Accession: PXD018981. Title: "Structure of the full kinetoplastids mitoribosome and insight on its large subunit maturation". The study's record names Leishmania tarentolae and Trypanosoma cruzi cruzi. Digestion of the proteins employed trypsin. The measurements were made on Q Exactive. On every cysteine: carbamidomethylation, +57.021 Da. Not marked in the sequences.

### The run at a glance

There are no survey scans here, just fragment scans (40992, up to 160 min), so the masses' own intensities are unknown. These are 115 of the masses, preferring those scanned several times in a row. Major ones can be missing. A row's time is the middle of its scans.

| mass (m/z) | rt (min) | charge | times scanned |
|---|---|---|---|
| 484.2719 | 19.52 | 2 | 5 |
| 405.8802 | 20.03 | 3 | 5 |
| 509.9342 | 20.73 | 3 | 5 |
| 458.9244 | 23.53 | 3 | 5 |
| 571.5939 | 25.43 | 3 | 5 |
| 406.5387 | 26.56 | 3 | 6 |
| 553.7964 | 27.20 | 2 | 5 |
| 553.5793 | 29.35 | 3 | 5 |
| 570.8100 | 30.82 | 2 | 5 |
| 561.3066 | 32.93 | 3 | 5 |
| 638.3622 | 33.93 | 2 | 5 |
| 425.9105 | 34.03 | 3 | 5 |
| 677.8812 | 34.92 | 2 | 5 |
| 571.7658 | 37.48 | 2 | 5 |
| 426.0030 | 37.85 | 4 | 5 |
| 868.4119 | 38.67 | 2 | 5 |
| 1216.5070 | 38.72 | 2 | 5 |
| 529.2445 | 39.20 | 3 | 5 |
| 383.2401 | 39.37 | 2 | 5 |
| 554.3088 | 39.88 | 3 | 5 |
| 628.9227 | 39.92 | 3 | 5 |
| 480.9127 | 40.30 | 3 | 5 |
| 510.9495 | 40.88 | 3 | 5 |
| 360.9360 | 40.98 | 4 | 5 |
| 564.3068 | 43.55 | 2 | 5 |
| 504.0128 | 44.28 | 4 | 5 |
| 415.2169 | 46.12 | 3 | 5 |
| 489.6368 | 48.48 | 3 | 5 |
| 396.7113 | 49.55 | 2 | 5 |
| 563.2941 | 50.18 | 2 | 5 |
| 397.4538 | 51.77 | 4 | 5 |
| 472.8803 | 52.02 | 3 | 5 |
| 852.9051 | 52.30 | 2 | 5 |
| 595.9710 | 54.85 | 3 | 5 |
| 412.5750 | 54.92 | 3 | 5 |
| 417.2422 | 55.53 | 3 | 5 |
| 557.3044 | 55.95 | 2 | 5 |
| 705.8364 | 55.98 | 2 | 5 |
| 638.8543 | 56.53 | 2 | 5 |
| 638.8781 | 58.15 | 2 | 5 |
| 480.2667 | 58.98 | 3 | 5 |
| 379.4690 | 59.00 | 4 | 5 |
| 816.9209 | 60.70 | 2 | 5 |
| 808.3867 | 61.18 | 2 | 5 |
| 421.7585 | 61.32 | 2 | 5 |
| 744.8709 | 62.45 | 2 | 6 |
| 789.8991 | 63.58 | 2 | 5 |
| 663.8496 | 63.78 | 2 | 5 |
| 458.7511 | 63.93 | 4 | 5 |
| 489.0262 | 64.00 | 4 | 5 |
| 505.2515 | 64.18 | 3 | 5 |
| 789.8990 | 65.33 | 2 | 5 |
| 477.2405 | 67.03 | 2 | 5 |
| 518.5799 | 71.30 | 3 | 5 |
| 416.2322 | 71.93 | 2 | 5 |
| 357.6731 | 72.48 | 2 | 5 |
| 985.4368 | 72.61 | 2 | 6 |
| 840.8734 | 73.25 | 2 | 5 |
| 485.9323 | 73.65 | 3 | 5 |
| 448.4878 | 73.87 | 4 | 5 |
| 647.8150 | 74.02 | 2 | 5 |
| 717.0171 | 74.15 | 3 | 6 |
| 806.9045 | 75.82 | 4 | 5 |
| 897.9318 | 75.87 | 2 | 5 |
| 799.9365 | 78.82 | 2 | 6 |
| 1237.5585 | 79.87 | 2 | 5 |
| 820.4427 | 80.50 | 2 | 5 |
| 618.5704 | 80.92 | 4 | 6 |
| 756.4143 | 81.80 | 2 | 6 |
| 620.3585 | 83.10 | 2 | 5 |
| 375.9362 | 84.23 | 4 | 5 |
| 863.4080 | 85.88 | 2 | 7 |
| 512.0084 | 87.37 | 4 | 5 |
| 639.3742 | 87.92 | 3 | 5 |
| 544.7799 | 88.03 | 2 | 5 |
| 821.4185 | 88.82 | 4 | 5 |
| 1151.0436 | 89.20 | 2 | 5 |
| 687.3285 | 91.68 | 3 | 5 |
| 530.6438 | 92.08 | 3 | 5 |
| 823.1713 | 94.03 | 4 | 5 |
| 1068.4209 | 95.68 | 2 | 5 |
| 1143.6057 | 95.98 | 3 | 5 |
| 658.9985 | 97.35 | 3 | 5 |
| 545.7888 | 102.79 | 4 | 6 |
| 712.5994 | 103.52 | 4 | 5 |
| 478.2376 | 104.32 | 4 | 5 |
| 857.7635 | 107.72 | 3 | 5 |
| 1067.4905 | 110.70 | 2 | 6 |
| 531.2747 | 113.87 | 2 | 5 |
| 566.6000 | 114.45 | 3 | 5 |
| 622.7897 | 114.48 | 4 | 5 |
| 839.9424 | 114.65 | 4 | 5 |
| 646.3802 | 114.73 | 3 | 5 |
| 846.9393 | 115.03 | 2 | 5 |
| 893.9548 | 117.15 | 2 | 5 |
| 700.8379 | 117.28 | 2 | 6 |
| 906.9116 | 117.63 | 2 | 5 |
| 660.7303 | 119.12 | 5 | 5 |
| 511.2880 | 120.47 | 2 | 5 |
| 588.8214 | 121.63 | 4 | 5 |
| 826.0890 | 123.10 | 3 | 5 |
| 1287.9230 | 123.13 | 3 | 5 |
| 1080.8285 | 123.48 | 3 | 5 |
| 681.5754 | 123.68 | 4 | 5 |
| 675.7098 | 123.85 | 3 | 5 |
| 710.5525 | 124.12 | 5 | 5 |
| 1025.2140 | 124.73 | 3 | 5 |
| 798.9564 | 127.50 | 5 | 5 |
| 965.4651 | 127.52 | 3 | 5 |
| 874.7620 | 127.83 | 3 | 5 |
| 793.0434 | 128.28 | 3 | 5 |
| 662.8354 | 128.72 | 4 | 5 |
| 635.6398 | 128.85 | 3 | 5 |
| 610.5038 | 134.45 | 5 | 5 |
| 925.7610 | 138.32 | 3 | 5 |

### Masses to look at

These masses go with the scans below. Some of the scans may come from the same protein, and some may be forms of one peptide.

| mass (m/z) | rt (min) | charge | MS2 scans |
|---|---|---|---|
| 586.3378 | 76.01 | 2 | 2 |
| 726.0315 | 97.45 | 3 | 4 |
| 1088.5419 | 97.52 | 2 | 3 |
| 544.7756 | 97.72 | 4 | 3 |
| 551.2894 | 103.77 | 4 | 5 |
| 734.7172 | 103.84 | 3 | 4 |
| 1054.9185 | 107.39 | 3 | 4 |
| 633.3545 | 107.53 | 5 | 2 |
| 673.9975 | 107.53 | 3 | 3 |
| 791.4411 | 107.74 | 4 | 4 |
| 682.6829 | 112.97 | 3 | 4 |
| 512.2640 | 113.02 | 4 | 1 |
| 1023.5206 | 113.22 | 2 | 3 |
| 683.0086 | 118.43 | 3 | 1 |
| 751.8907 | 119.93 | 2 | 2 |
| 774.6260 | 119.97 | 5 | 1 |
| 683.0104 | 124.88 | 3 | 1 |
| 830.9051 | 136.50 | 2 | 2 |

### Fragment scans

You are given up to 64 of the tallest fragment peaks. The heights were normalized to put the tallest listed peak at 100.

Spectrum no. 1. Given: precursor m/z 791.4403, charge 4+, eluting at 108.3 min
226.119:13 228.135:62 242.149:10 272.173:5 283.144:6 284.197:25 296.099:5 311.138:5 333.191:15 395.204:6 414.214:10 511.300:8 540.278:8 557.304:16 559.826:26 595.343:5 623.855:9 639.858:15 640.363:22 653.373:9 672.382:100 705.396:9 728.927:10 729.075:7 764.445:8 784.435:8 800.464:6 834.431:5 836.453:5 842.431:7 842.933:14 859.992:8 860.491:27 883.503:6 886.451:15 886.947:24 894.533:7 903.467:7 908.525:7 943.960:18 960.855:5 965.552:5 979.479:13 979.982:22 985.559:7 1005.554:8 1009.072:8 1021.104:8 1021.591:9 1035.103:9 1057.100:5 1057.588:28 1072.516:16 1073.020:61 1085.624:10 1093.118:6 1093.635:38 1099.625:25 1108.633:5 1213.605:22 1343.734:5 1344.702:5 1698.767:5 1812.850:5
Leading candidate: GLLLTNQGVEKGPDAAAALPGAPPPGQTLRPR 90%
Source protein: Mitochondrial RNA binding complex 1 subunit (LtaPh_3327400, A0A640KWS6)
Identified fragments: 226.119 -> internal-PGA; 272.173 -> y2; 284.197 -> b3; 511.300 -> y9(2+); 559.826 -> y10(2+); 595.343 -> y11(2+); 623.855 -> y12(2+); 653.373 -> internal-PGQTLR; 672.382 -> y13(2+); 728.927 -> y14(2+); 764.445 -> y15(2+); 1005.554 -> y21(2+); 1021.591 -> y9

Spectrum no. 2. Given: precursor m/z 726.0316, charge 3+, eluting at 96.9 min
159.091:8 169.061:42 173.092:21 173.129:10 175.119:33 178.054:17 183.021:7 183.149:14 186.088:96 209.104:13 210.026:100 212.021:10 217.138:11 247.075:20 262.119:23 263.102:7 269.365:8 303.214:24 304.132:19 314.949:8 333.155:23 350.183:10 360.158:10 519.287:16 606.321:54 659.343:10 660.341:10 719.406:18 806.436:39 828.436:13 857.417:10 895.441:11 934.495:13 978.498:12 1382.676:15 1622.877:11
Leading candidate: GQFNPIHAFTEQSISSEKR 99%
Source protein: Mitochondrial RNA binding complex 1 subunit (LtaPh_3327400, A0A640KWS6)
Identified fragments: 169.061 -> b2-NH3; 175.119 -> y1; 186.088 -> b2; 209.104 -> internal-HA; 262.119 -> internal-FN; 303.214 -> y2; 333.155 -> b3; 519.287 -> y4; 606.321 -> y5; 719.406 -> y6; 806.436 -> y7; 934.495 -> y8

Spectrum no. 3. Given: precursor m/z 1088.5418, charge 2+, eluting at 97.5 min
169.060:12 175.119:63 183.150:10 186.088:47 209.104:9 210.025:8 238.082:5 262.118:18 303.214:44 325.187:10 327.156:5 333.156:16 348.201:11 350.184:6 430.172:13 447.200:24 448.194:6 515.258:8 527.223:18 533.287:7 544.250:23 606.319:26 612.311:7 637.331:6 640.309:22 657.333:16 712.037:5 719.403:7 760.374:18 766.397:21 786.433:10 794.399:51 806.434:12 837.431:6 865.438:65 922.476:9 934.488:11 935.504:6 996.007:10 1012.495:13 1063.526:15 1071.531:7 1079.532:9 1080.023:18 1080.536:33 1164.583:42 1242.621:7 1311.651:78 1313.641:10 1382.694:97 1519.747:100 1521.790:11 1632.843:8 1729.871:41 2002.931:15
The same neutral mass as scan 2, in a different charge state. Shared peaks include scan 2's b2, b3, y1, y2, y5, y6, y7 and y8.
Leading candidate: GQFNPIHAFTEQSISSEKR 99%
Source protein: Mitochondrial RNA binding complex 1 subunit (LtaPh_3327400, A0A640KWS6)
Identified fragments: 169.060 -> b2-NH3; 175.119 -> y1; 186.088 -> b2; 209.104 -> internal-HA; 262.118 -> internal-FN; 303.214 -> y2; 325.187 -> internal-NPI; 333.156 -> b3; 348.201 -> internal-PIH; 430.172 -> b4-NH3; 447.200 -> b4; 527.223 -> b5-NH3; 544.250 -> b5; 606.319 -> y5; 640.309 -> b6-NH3; 657.333 -> b6; 719.403 -> y6; 760.374 -> y13(2+); 766.397 -> a7; 794.399 -> b7; 806.434 -> y7; 837.431 -> a8; 865.438 -> b8; 922.476 -> y16(2+); 934.488 -> y8; 996.007 -> y17(2+); 1012.495 -> b9; 1063.526 -> y9; 1079.532 -> precursor-H2O(2+); 1080.023 -> precursor-NH3(2+); 1164.583 -> y10; 1311.651 -> y11; 1382.694 -> y12; 1519.747 -> y13; 1632.843 -> y14; 1729.871 -> y15

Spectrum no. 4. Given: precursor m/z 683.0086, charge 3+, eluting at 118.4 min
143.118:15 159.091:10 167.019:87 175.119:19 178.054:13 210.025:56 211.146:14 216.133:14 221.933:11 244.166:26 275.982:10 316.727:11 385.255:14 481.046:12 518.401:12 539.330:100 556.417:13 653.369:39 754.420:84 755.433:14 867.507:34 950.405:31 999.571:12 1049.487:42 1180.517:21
Leading candidate: ATN[Deamidated]EKEFEVMITNPGPLR 80%
Source protein: Mitochondrial RNA binding complex 1 subunit (LtaPh_3327400, A0A640KWS6), if the peptide is right
Identified fragments: 175.119 -> y1; 211.146 -> internal-PL; 385.255 -> y3; 539.330 -> y5; 653.369 -> y6; 754.420 -> y7; 867.507 -> y8; 950.405 -> b8; 1049.487 -> b9; 1180.517 -> b10

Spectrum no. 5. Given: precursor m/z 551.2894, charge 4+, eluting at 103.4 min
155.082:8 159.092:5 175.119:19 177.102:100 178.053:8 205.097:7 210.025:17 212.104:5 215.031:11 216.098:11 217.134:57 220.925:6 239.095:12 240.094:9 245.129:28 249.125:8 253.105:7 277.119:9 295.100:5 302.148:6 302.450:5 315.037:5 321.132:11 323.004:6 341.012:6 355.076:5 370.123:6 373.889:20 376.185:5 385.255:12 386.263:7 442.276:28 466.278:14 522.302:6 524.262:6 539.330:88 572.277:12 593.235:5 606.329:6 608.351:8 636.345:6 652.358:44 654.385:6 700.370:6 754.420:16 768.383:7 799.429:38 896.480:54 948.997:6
Leading candidate: RATNEKEFEVMITNPGPLR 90%
Source protein: Mitochondrial RNA binding complex 1 subunit (LtaPh_3327400, A0A640KWS6)
Identified fragments: 175.119 -> y1; 376.185 -> internal-FEV; 385.255 -> y3; 442.276 -> y4; 522.302 -> y5-NH3; 539.330 -> y5; 572.277 -> b5; 636.345 -> y6-NH3; 700.370 -> b6; 754.420 -> y7

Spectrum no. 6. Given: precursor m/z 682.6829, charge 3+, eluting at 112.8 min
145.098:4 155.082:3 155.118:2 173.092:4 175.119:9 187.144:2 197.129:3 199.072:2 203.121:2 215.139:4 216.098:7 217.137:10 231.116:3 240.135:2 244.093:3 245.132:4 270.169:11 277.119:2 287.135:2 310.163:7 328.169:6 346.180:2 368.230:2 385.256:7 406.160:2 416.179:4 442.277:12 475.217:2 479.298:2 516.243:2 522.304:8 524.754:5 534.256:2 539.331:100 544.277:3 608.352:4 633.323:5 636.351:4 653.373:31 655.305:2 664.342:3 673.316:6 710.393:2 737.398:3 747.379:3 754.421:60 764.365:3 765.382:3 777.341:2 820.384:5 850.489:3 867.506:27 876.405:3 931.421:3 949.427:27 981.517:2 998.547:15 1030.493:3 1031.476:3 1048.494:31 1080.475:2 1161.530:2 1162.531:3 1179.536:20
Against scan 5, the neutral mass is about 156.10 Da lighter. The peaks in common include that scan's y1, y3, y4, y5 and y7. Moved by the same mass: that scan's b5 to 416.179 (b4 here), b6 to 544.277 (b5 here).
Leading candidate: ATNEKEFEVMITNPGPLR 99%
Source protein: Mitochondrial RNA binding complex 1 subunit (LtaPh_3327400, A0A640KWS6)
Identified fragments: 145.098 -> a2; 155.082 -> b2-H2O; 173.092 -> b2; 175.119 -> y1; 187.144 -> internal-IT-CO; 197.129 -> internal-IT-H2O; 203.121 -> internal-VM-CO; 215.139 -> internal-IT; 216.098 -> internal-TN; 217.137 -> internal-MI-CO; 231.116 -> internal-VM; 244.093 -> internal-NE; 245.132 -> internal-MI; 270.169 -> y5(2+); 277.119 -> internal-EF; 287.135 -> b3; 328.169 -> internal-MIT-H2O; 346.180 -> internal-MIT; 368.230 -> y3-NH3; 385.256 -> y3; 406.160 -> internal-EFE; 416.179 -> b4; 442.277 -> y4; 475.217 -> b8(2+); 516.243 -> b9-NH3(2+); 522.304 -> y5-NH3; 524.754 -> b9(2+); 534.256 -> internal-EKEF; 539.331 -> y5; 544.277 -> b5; 636.351 -> y6-NH3; 653.373 -> y6; 655.305 -> b6-H2O; 673.316 -> b6; 737.398 -> y7-NH3; 754.421 -> y7; 820.384 -> b7; 867.506 -> y8; 931.421 -> b8-H2O; 949.427 -> b8; 981.517 -> y9-NH3; 998.547 -> y9; 1030.493 -> b9-H2O; 1031.476 -> b9-NH3; 1048.494 -> b9; 1161.530 -> b10-H2O; 1162.531 -> b10-H2O iso1; 1179.536 -> b10

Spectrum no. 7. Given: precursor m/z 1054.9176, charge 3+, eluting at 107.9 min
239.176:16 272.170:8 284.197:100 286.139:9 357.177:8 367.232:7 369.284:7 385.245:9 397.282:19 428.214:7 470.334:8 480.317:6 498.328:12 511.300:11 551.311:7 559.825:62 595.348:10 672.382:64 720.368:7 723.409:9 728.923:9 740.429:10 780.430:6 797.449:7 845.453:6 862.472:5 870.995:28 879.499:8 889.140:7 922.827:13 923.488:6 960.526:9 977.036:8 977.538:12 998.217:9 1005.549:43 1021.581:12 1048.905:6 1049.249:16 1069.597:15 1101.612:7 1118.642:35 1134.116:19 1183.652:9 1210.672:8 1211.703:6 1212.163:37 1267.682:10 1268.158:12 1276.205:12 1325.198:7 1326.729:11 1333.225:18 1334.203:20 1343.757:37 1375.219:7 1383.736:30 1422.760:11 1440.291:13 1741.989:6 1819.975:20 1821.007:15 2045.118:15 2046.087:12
The same neutral mass as scan 1, at another charge and at about the same time. Recurring here: that scan's y2, y9, y9(2+), y10(2+), y11(2+), y13(2+), y14(2+) and y21(2+).
Leading candidate: GLLLTNQGVEKGPDAAAALPGAPPPGQTLRPR 99%
Source protein: Mitochondrial RNA binding complex 1 subunit (LtaPh_3327400, A0A640KWS6)
Identified fragments: 272.170 -> y2; 284.197 -> b3; 286.139 -> internal-GVE; 369.284 -> a4; 397.282 -> b4; 470.334 -> a5; 480.317 -> b5-H2O; 498.328 -> b5; 511.300 -> y9(2+); 551.311 -> y10-NH3(2+); 559.825 -> y10(2+); 595.348 -> y11(2+); 672.382 -> y13(2+); 723.409 -> b7-NH3; 728.923 -> y14(2+); 740.429 -> b7; 780.430 -> b8-NH3; 797.449 -> b8; 870.995 -> y18(2+); 879.499 -> b9-NH3; 960.526 -> y29(3+); 977.036 -> y20(2+); 977.538 -> y20(2+) iso1; 998.217 -> y30(3+); 1005.549 -> y21(2+); 1021.581 -> y9; 1048.905 -> precursor-H2O(3+); 1049.249 -> precursor-NH3(3+); 1069.597 -> y22(2+); 1101.612 -> y10-NH3; 1118.642 -> y10; 1134.116 -> y23(2+); 1183.652 -> y24(2+); 1210.672 -> b12; 1212.163 -> y25(2+); 1267.682 -> y26-NH3(2+); 1326.729 -> y13-NH3; 1343.757 -> y13; 1375.219 -> y28-NH3(2+); 1383.736 -> y28(2+); 1422.760 -> b14; 1440.291 -> y29(2+); 2045.118 -> b22

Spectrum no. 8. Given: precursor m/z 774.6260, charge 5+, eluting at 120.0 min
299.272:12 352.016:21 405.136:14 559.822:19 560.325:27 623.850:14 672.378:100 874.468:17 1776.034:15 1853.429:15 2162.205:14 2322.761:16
Leading candidate: AEEVFKGLLLTNQGVEKGPDAAAALPGAPPPGQTLRPR with an M+3 precursor 55%
Source protein: Mitochondrial RNA binding complex 1 subunit (LtaPh_3327400, A0A640KWS6), if the peptide is right
Identified fragments: 559.822 -> y10(2+); 560.325 -> y10(2+) iso1; 623.850 -> y12(2+); 672.378 -> y13(2+); 874.468 -> b8

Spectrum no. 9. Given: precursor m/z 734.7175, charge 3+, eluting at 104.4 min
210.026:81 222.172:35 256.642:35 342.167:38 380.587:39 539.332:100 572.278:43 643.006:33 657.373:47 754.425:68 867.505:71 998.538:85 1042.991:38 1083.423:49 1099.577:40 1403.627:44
Same neutral mass as scan 5, at another charge. The peaks in common include scan 5's b5, y5 and y7.
Leading candidate: RATNEKEFEVMITNPGPLR 90%
Source protein: Mitochondrial RNA binding complex 1 subunit (LtaPh_3327400, A0A640KWS6)
Identified fragments: 539.332 -> y5; 572.278 -> b5; 754.425 -> y7; 867.505 -> y8; 998.538 -> y9

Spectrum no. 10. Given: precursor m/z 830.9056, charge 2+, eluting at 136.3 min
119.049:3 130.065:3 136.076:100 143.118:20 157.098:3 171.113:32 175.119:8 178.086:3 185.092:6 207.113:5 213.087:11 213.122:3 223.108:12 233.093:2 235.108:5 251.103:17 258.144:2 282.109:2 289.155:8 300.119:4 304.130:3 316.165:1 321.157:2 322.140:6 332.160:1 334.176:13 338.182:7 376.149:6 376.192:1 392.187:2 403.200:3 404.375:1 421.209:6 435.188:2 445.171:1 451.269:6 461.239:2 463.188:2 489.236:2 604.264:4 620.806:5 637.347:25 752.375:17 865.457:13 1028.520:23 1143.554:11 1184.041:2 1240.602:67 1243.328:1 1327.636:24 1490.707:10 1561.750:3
Leading candidate: VAYSPDYLDWLYR 99%
Source protein: Mitochondrial RNA binding complex 1 subunit (LtaPh_3327400, A0A640KWS6)
Identified fragments: 136.076 -> Imm-Y; 143.118 -> a2; 157.098 -> internal-SP-CO; 171.113 -> b2; 175.119 -> y1; 185.092 -> internal-SP; 207.113 -> internal-AY-CO; 213.087 -> internal-PD; 223.108 -> internal-YS-CO; 233.093 -> internal-YS-H2O; 235.108 -> internal-AY; 251.103 -> internal-YS; 282.109 -> internal-SPD-H2O; 300.119 -> internal-SPD; 304.130 -> internal-AYS-H2O; 316.165 -> b3-H2O; 321.157 -> y2-NH3; 322.140 -> internal-AYS; 334.176 -> b3; 338.182 -> y2; 376.149 -> internal-PDY; 403.200 -> b4-H2O; 421.209 -> b4; 451.269 -> y3; 489.236 -> internal-PDYL; 604.264 -> internal-PDYLD; 620.806 -> y9(2+); 637.347 -> y4; 752.375 -> y5; 865.457 -> y6; 1028.520 -> y7; 1143.554 -> y8; 1240.602 -> y9; 1327.636 -> y10; 1490.707 -> y11; 1561.750 -> y12

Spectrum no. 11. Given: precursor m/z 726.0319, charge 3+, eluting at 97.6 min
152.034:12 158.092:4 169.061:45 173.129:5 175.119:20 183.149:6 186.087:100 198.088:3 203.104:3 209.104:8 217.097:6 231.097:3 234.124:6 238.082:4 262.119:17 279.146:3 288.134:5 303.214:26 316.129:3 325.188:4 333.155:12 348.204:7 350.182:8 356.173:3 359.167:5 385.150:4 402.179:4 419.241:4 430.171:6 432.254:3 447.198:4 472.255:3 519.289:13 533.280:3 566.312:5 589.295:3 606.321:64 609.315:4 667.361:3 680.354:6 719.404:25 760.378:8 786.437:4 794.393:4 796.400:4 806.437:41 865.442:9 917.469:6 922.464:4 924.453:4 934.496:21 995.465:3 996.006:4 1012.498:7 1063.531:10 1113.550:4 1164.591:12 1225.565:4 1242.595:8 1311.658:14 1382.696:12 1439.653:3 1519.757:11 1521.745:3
The same precursor as scan 2. Shared peaks include scan 2's b3, y1, y2, y4, y5, y6, y7 and y8.
Leading candidate: GQFNPIHAFTEQSISSEKR 99%
Source protein: Mitochondrial RNA binding complex 1 subunit (LtaPh_3327400, A0A640KWS6)
Identified fragments: 158.092 -> a2; 169.061 -> b2-NH3; 175.119 -> y1; 186.087 -> b2; 203.104 -> internal-TE-CO; 209.104 -> internal-HA; 231.097 -> internal-TE; 234.124 -> internal-FN-CO; 262.119 -> internal-FN; 303.214 -> y2; 316.129 -> b3-NH3; 325.188 -> internal-NPI; 333.155 -> b3; 348.204 -> internal-PIH; 356.173 -> internal-HAF; 419.241 -> internal-PIHA; 430.171 -> b4-NH3; 432.254 -> y3; 447.198 -> b4; 472.255 -> internal-FNPI; 519.289 -> y4; 566.312 -> internal-PIHAF; 589.295 -> y5-NH3; 606.321 -> y5; 667.361 -> internal-PIHAFT; 719.404 -> y6; 760.378 -> y13(2+); 794.393 -> b7; 806.437 -> y7; 865.442 -> b8; 917.469 -> y8-NH3; 922.464 -> y16(2+); 934.496 -> y8; 995.465 -> b9-NH3; 996.006 -> y17(2+); 1012.498 -> b9; 1063.531 -> y9; 1113.550 -> b10; 1164.591 -> y10; 1225.565 -> b11-NH3; 1242.595 -> b11; 1311.658 -> y11; 1382.696 -> y12; 1439.653 -> b13-H2O; 1519.757 -> y13

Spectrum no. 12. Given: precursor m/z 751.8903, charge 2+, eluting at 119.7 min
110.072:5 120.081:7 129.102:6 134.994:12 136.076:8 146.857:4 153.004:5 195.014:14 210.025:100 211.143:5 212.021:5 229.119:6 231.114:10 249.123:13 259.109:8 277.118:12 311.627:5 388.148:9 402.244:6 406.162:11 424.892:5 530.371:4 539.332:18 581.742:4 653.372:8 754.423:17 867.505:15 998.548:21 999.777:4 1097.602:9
Against scan 6, this peptide measures about 543.26 Da lighter. Shared peaks include that scan's y5, y6, y7, y8 and y9. Moved by the same mass: that scan's b7 to 277.118 (b2 here), b8 to 406.162 (b3 here).
Leading candidate: EFEVMITNPGPLR 99%
Source protein: Mitochondrial RNA binding complex 1 subunit (LtaPh_3327400, A0A640KWS6)
Identified fragments: 120.081 -> Imm-F; 211.143 -> internal-PL; 229.119 -> internal-EV; 249.123 -> a2; 259.109 -> b2-H2O; 277.118 -> b2; 388.148 -> b3-H2O; 406.162 -> b3; 539.332 -> y5; 653.372 -> y6; 754.423 -> y7; 867.505 -> y8; 998.548 -> y9

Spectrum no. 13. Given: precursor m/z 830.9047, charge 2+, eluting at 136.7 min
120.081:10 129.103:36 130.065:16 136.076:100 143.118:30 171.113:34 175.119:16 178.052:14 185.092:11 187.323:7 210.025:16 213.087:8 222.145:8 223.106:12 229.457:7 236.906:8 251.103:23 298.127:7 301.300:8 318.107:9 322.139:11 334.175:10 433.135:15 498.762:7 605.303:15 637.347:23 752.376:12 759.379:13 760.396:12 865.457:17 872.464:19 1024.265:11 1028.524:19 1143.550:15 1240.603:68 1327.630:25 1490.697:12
The same precursor as scan 10 and at about the same time. Shared peaks include that scan's y4, y5, y6, y7, y8, y9, y10 and y11.
Leading candidate: VAYSPDYLDWLYR 99%
Source protein: Mitochondrial RNA binding complex 1 subunit (LtaPh_3327400, A0A640KWS6)
Identified fragments: 136.076 -> Imm-Y; 143.118 -> a2; 171.113 -> b2; 175.119 -> y1; 185.092 -> internal-SP; 213.087 -> internal-PD; 223.106 -> internal-YS-CO; 251.103 -> internal-YS; 322.139 -> internal-AYS; 334.175 -> b3; 637.347 -> y4; 752.376 -> y5; 865.457 -> y6; 1028.524 -> y7; 1143.550 -> y8; 1240.603 -> y9; 1327.630 -> y10; 1490.697 -> y11

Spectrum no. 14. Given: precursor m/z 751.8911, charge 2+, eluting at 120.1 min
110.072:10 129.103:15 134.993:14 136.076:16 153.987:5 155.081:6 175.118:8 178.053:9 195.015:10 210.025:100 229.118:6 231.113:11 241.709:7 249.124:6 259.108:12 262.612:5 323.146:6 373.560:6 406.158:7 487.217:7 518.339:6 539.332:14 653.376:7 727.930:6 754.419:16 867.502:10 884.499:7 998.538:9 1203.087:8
The same precursor as scan 12 and at about the same time. Recurring here: scan 12's b3, y5, y6, y7, y8 and y9.
Leading candidate: EFEVMITNPGPLR 99%
Source protein: Mitochondrial RNA binding complex 1 subunit (LtaPh_3327400, A0A640KWS6)
Identified fragments: 175.118 -> y1; 249.124 -> a2; 259.108 -> b2-H2O; 406.158 -> b3; 487.217 -> b4-H2O; 539.332 -> y5; 653.376 -> y6; 754.419 -> y7; 867.502 -> y8; 998.538 -> y9

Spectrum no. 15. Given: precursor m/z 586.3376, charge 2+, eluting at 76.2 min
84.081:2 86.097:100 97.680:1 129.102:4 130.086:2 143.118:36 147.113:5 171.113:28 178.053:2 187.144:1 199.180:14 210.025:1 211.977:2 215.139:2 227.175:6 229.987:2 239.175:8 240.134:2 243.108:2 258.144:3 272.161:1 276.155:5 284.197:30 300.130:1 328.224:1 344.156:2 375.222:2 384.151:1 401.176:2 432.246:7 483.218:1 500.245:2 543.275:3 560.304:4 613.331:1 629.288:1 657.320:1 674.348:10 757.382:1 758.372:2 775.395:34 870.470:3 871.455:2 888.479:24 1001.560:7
Leading candidate: GLLLTNQGVEK 99%
Source protein: Mitochondrial RNA binding complex 1 subunit (LtaPh_3327400, A0A640KWS6)
Identified fragments: 84.081 -> Imm-K-NH3; 86.097 -> Imm-L/I; 129.102 -> y1-H2O; 130.086 -> y1-NH3; 143.118 -> a2; 147.113 -> y1; 171.113 -> b2; 187.144 -> internal-LT-CO; 199.180 -> internal-LL-CO; 215.139 -> internal-LT; 227.175 -> internal-LL; 243.108 -> internal-NQ; 258.144 -> y2-H2O; 276.155 -> y2; 284.197 -> b3; 300.130 -> internal-NQG; 328.224 -> internal-LLT; 344.156 -> internal-TNQ; 375.222 -> y3; 401.176 -> internal-TNQG; 432.246 -> y4; 543.275 -> y5-NH3; 560.304 -> y5; 657.320 -> y6-NH3; 674.348 -> y6; 757.382 -> y7-H2O; 758.372 -> y7-NH3; 775.395 -> y7; 870.470 -> y8-H2O; 871.455 -> y8-NH3; 888.479 -> y8; 1001.560 -> y9

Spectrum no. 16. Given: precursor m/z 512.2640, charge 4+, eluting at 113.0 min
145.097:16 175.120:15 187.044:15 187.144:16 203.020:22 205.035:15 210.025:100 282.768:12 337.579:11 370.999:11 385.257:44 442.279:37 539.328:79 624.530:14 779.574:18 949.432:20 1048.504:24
The same neutral mass as scan 6, in a different charge state and at about the same time. Shared peaks include scan 6's b8, b9, y1, y3, y4 and y5.
Leading candidate: ATNEKEFEVMITNPGPLR 90%
Source protein: Mitochondrial RNA binding complex 1 subunit (LtaPh_3327400, A0A640KWS6)
Identified fragments: 145.097 -> a2; 175.120 -> y1; 385.257 -> y3; 442.279 -> y4; 539.328 -> y5; 949.432 -> b8; 1048.504 -> b9

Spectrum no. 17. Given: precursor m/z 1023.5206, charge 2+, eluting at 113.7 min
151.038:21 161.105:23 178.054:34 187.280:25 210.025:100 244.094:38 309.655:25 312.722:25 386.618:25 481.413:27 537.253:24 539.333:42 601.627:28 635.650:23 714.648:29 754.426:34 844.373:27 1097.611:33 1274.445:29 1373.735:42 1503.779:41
Leading candidate: ATNEKEFEVMITNPGPLR 60%
Source protein: Mitochondrial RNA binding complex 1 subunit (LtaPh_3327400, A0A640KWS6), if the peptide is right
Identified fragments: 539.333 -> y5; 754.426 -> y7; 1097.611 -> y10; 1373.735 -> y12

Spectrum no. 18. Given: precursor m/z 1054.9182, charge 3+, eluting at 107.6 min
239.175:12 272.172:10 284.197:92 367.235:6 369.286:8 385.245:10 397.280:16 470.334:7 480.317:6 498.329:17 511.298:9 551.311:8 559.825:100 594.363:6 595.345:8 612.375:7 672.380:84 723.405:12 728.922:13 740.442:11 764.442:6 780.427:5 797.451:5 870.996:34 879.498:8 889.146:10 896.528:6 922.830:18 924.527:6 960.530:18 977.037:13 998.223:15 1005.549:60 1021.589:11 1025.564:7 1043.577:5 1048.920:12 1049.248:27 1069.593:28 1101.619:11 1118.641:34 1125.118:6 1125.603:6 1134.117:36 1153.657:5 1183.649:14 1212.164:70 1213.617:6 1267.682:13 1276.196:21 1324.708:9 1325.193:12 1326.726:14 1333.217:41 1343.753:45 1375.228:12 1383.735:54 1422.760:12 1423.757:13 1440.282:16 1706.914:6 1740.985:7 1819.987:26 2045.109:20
Same neutral mass as scan 1, in a different charge state. The peaks in common include that scan's y9, y9(2+), y10(2+), y11(2+), y13(2+), y14(2+), y15(2+) and y21(2+).
Leading candidate: GLLLTNQGVEKGPDAAAALPGAPPPGQTLRPR 99%
Source protein: Mitochondrial RNA binding complex 1 subunit (LtaPh_3327400, A0A640KWS6)
Identified fragments: 272.172 -> y2; 284.197 -> b3; 369.286 -> a4; 397.280 -> b4; 470.334 -> a5; 480.317 -> b5-H2O; 498.329 -> b5; 511.298 -> y9(2+); 551.311 -> y10-NH3(2+); 559.825 -> y10(2+); 594.363 -> b6-H2O; 595.345 -> y11(2+); 612.375 -> b6; 672.380 -> y13(2+); 723.405 -> b7-NH3; 728.922 -> y14(2+); 764.442 -> y15(2+); 780.427 -> b8-NH3; 797.451 -> b8; 870.996 -> y18(2+); 879.498 -> b9-NH3; 896.528 -> b9; 977.037 -> y20(2+); 1005.549 -> y21(2+); 1021.589 -> y9; 1025.564 -> b10; 1048.920 -> precursor-H2O(3+); 1049.248 -> precursor-NH3(3+); 1069.593 -> y22(2+); 1101.619 -> y10-NH3; 1118.641 -> y10; 1125.118 -> y23-H2O(2+); 1125.603 -> y23-NH3(2+); 1134.117 -> y23(2+); 1153.657 -> b11; 1183.649 -> y24(2+); 1212.164 -> y25(2+); 1267.682 -> y26-NH3(2+); 1276.196 -> y26(2+); 1324.708 -> y27-NH3(2+); 1326.726 -> y13-NH3; 1333.217 -> y27(2+); 1343.753 -> y13; 1375.228 -> y28-NH3(2+); 1383.735 -> y28(2+); 1422.760 -> b14; 1423.757 -> b14 iso1; 1440.282 -> y29(2+); 1706.914 -> b18; 1740.985 -> y18; 1819.987 -> b19; 2045.109 -> b22

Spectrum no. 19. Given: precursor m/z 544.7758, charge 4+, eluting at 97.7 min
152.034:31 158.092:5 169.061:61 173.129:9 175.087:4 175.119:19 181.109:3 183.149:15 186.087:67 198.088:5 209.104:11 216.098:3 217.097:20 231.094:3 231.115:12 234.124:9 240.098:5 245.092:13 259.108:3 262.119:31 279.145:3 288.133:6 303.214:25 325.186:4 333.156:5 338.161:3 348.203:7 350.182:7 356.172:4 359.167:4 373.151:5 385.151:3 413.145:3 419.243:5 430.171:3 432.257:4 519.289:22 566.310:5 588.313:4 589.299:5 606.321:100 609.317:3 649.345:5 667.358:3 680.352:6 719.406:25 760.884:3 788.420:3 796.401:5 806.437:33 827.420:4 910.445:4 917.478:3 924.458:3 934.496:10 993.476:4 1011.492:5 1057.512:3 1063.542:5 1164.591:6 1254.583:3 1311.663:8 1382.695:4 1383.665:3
The same neutral mass as scan 11, at another charge and at about the same time. Recurring here: that scan's y5, y6, y7, y8, y9, y10, y11 and y12.
Leading candidate: GQFNPIHAFTEQSISSEKR 99%
Source protein: Mitochondrial RNA binding complex 1 subunit (LtaPh_3327400, A0A640KWS6)
Identified fragments: 158.092 -> a2; 169.061 -> b2-NH3; 175.119 -> y1; 181.109 -> internal-HA-CO; 186.087 -> b2; 198.088 -> internal-QS-H2O; 209.104 -> internal-HA; 216.098 -> internal-QS; 234.124 -> internal-FN-CO; 262.119 -> internal-FN; 303.214 -> y2; 325.186 -> internal-NPI; 333.156 -> b3; 348.203 -> internal-PIH; 356.172 -> internal-HAF; 419.243 -> internal-PIHA; 430.171 -> b4-NH3; 432.257 -> y3; 519.289 -> y4; 566.310 -> internal-PIHAF; 588.313 -> y5-H2O; 589.299 -> y5-NH3; 606.321 -> y5; 667.358 -> internal-PIHAFT; 719.406 -> y6; 788.420 -> y7-H2O; 806.437 -> y7; 917.478 -> y8-NH3; 934.496 -> y8; 1063.542 -> y9; 1164.591 -> y10; 1311.663 -> y11; 1382.695 -> y12

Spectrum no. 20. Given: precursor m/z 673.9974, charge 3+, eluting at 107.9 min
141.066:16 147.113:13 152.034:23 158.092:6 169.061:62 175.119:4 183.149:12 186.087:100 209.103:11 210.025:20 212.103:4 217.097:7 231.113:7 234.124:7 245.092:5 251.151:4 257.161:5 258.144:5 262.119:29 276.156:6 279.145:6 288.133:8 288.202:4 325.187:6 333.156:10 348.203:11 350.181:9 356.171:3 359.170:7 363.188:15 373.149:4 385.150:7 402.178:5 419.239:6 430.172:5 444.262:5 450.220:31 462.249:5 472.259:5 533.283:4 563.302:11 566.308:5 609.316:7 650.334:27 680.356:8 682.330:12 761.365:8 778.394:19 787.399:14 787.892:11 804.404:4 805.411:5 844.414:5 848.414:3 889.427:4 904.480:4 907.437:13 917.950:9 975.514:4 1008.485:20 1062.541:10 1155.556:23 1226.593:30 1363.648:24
Compared with scan 3, the neutral mass is about 156.10 Da lighter. Recurring here: scan 3's b2 and b3. Shifted by that mass: scan 3's y2 to 147.113 (y1 here), y5 to 450.220 (y4 here), y6 to 563.302 (y5 here), y7 to 650.334 (y6 here), y8 to 778.394 (y7 here).
Leading candidate: GQFNPIHAFTEQSISSEK 99%
Source protein: Mitochondrial RNA binding complex 1 subunit (LtaPh_3327400, A0A640KWS6)
Identified fragments: 147.113 -> y1; 158.092 -> a2; 169.061 -> b2-NH3; 186.087 -> b2; 209.103 -> internal-HA; 212.103 -> internal-NP; 217.097 -> y4-NH3(2+); 234.124 -> internal-FN-CO; 251.151 -> internal-IH; 258.144 -> y2-H2O; 262.119 -> internal-FN; 276.156 -> y2; 325.187 -> internal-NPI; 333.156 -> b3; 348.203 -> internal-PIH; 356.171 -> internal-HAF; 359.170 -> internal-FNP; 363.188 -> y3; 419.239 -> internal-PIHA; 430.172 -> b4-NH3; 450.220 -> y4; 462.249 -> internal-NPIH; 472.259 -> internal-FNPI; 563.302 -> y5; 566.308 -> internal-PIHAF; 650.334 -> y6; 682.330 -> y12(2+); 761.365 -> y7-NH3; 778.394 -> y7; 787.399 -> y14(2+); 844.414 -> y15(2+); 889.427 -> y8-H2O; 907.437 -> y8; 917.950 -> y16(2+); 1008.485 -> y9; 1155.556 -> y10; 1226.593 -> y11; 1363.648 -> y12

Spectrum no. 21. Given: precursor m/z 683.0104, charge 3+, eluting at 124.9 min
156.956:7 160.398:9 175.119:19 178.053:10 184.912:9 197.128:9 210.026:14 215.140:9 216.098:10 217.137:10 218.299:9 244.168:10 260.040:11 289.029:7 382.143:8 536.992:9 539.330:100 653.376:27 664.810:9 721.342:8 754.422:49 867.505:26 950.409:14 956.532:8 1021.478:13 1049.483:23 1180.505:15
Compared with scan 16, this peptide measures about 0.98 Da heavier. The peaks in common include scan 16's y1 and y5. Shifted by that mass: scan 16's b8 to 950.409, b9 to 1049.483.
Leading candidate: ATN[Deamidated]EKEFEVMITNPGPLR 80%
Source protein: Mitochondrial RNA binding complex 1 subunit (LtaPh_3327400, A0A640KWS6), if the peptide is right
Identified fragments: 175.119 -> y1; 197.128 -> internal-IT-H2O; 215.140 -> internal-IT; 216.098 -> internal-TN; 539.330 -> y5; 653.376 -> y6; 754.422 -> y7; 867.505 -> y8; 950.409 -> b8; 1021.478 -> a9; 1049.483 -> b9

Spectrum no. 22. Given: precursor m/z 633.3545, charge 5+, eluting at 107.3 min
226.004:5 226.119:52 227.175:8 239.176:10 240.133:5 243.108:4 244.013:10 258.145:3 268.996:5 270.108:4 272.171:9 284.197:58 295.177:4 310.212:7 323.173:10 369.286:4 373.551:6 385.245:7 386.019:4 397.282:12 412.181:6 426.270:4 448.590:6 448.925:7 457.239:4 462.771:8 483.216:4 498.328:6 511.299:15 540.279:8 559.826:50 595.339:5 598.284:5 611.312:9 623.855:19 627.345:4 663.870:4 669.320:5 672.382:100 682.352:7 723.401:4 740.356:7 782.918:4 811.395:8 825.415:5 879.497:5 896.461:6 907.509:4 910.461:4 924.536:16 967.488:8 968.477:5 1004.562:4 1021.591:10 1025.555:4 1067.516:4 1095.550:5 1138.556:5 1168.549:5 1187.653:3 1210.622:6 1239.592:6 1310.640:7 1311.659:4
Same neutral mass as scan 18, in a different charge state and at about the same time. The peaks in common include that scan's b5, b10, y2, y9, y9(2+), y10(2+), y11(2+) and y13(2+).
Leading candidate: GLLLTNQGVEKGPDAAAALPGAPPPGQTLRPR 90%
Source protein: Mitochondrial RNA binding complex 1 subunit (LtaPh_3327400, A0A640KWS6)
Identified fragments: 226.119 -> internal-PGA; 227.175 -> internal-LL; 240.133 -> internal-EK-H2O; 243.108 -> internal-NQ; 258.145 -> internal-EK; 270.108 -> internal-GPD; 272.171 -> y2; 284.197 -> b3; 323.173 -> internal-PGAP; 369.286 -> a4; 373.551 -> y10(3+); 397.282 -> b4; 448.590 -> y13(3+); 448.925 -> y13(3+) iso1; 457.239 -> internal-LTNQ; 462.771 -> y8(2+); 498.328 -> b5; 511.299 -> y9(2+); 559.826 -> y10(2+); 595.339 -> y11(2+); 623.855 -> y12(2+); 663.870 -> y13-NH3(2+); 672.382 -> y13(2+); 723.401 -> b7-NH3; 782.918 -> b16(2+); 879.497 -> b9-NH3; 907.509 -> y8-NH3; 924.536 -> y8; 1004.562 -> y9-NH3; 1021.591 -> y9; 1025.555 -> b10

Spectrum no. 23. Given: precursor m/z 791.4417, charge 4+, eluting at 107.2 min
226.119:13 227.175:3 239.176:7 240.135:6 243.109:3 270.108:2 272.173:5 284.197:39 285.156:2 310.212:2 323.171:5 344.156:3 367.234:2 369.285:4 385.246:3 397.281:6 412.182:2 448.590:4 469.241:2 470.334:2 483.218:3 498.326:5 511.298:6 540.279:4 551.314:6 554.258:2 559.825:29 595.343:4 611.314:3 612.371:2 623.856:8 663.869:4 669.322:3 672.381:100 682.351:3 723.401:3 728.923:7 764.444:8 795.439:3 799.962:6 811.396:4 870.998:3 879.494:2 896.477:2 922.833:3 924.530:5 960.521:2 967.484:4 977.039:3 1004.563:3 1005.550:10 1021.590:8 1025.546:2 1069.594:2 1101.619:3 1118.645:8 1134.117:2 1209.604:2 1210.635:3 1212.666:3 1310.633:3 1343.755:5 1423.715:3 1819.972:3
Same neutral mass as scan 22, at another charge and at about the same time. The peaks in common include scan 22's y8, y9, y9(2+), y10(2+), y11(2+), y12(2+), y13(2+) and y13(3+).
Leading candidate: GLLLTNQGVEKGPDAAAALPGAPPPGQTLRPR 99%
Source protein: Mitochondrial RNA binding complex 1 subunit (LtaPh_3327400, A0A640KWS6)
Identified fragments: 226.119 -> internal-PGA; 227.175 -> internal-LL; 243.109 -> internal-NQ; 270.108 -> internal-GPD; 272.173 -> y2; 284.197 -> b3; 285.156 -> internal-QGV; 323.171 -> internal-PGAP; 344.156 -> internal-TNQ; 369.285 -> a4; 397.281 -> b4; 448.590 -> y13(3+); 470.334 -> a5; 498.326 -> b5; 511.298 -> y9(2+); 551.314 -> y10-NH3(2+); 559.825 -> y10(2+); 595.343 -> y11(2+); 612.371 -> b6; 623.856 -> y12(2+); 663.869 -> y13-NH3(2+); 672.381 -> y13(2+); 723.401 -> b7-NH3; 728.923 -> y14(2+); 764.444 -> y15(2+); 799.962 -> y16(2+); 870.998 -> y18(2+); 879.494 -> b9-NH3; 922.833 -> y28(3+); 924.530 -> y8; 960.521 -> y29(3+); 977.039 -> y20(2+); 1004.563 -> y9-NH3; 1005.550 -> y21(2+); 1021.590 -> y9; 1069.594 -> y22(2+); 1101.619 -> y10-NH3; 1118.645 -> y10; 1134.117 -> y23(2+); 1343.755 -> y13

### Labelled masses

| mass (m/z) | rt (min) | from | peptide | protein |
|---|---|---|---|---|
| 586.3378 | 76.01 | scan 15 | GLLLTNQGVEK | Mitochondrial RNA binding complex 1 subunit (A0A640KWS6) |
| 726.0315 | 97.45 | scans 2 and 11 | GQFNPIHAFTEQSISSEKR | Mitochondrial RNA binding complex 1 subunit (A0A640KWS6) |
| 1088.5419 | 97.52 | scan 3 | GQFNPIHAFTEQSISSEKR | Mitochondrial RNA binding complex 1 subunit (A0A640KWS6) |
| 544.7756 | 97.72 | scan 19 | GQFNPIHAFTEQSISSEKR | Mitochondrial RNA binding complex 1 subunit (A0A640KWS6) |
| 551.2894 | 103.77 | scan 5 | RATNEKEFEVMITNPGPLR | Mitochondrial RNA binding complex 1 subunit (A0A640KWS6) |
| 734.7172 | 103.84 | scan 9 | RATNEKEFEVMITNPGPLR | Mitochondrial RNA binding complex 1 subunit (A0A640KWS6) |
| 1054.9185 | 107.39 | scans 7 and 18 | GLLLTNQGVEKGPDAAAALPGAPPPGQTLRPR | Mitochondrial RNA binding complex 1 subunit (A0A640KWS6) |
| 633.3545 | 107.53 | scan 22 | GLLLTNQGVEKGPDAAAALPGAPPPGQTLRPR | Mitochondrial RNA binding complex 1 subunit (A0A640KWS6) |
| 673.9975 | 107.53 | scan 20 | GQFNPIHAFTEQSISSEK | Mitochondrial RNA binding complex 1 subunit (A0A640KWS6) |
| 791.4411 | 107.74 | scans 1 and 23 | GLLLTNQGVEKGPDAAAALPGAPPPGQTLRPR | Mitochondrial RNA binding complex 1 subunit (A0A640KWS6) |
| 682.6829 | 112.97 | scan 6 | ATNEKEFEVMITNPGPLR | Mitochondrial RNA binding complex 1 subunit (A0A640KWS6) |
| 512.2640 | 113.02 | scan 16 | ATNEKEFEVMITNPGPLR | Mitochondrial RNA binding complex 1 subunit (A0A640KWS6) |
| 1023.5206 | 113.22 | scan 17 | ATNEKEFEVMITNPGPLR (uncertain) | Mitochondrial RNA binding complex 1 subunit (A0A640KWS6), if the peptide is right |
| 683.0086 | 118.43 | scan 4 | ATN[Deamidated]EKEFEVMITNPGPLR (uncertain) | Mitochondrial RNA binding complex 1 subunit (A0A640KWS6), if the peptide is right |
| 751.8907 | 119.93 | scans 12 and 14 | EFEVMITNPGPLR | Mitochondrial RNA binding complex 1 subunit (A0A640KWS6) |
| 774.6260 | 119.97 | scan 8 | AEEVFKGLLLTNQGVEKGPDAAAALPGAPPPGQTLRPR with an M+3 precursor (uncertain) | Mitochondrial RNA binding complex 1 subunit (A0A640KWS6), if the peptide is right |
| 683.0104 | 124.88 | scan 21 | ATN[Deamidated]EKEFEVMITNPGPLR (uncertain) | Mitochondrial RNA binding complex 1 subunit (A0A640KWS6), if the peptide is right |
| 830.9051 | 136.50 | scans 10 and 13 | VAYSPDYLDWLYR | Mitochondrial RNA binding complex 1 subunit (A0A640KWS6) |

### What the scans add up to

- Scans 1, 2, 3, 5, 6, 7, 9, 10, 11, 12, 13, 14, 15, 16, 18, 19, 20, 22 and 23: 8 peptides of Mitochondrial RNA binding complex 1 subunit (LtaPh_3327400, A0A640KWS6). These scans cover residues 139-188 and 209-240 of its 845 residues. Scans 4, 8, 17 and 21 may belong here too.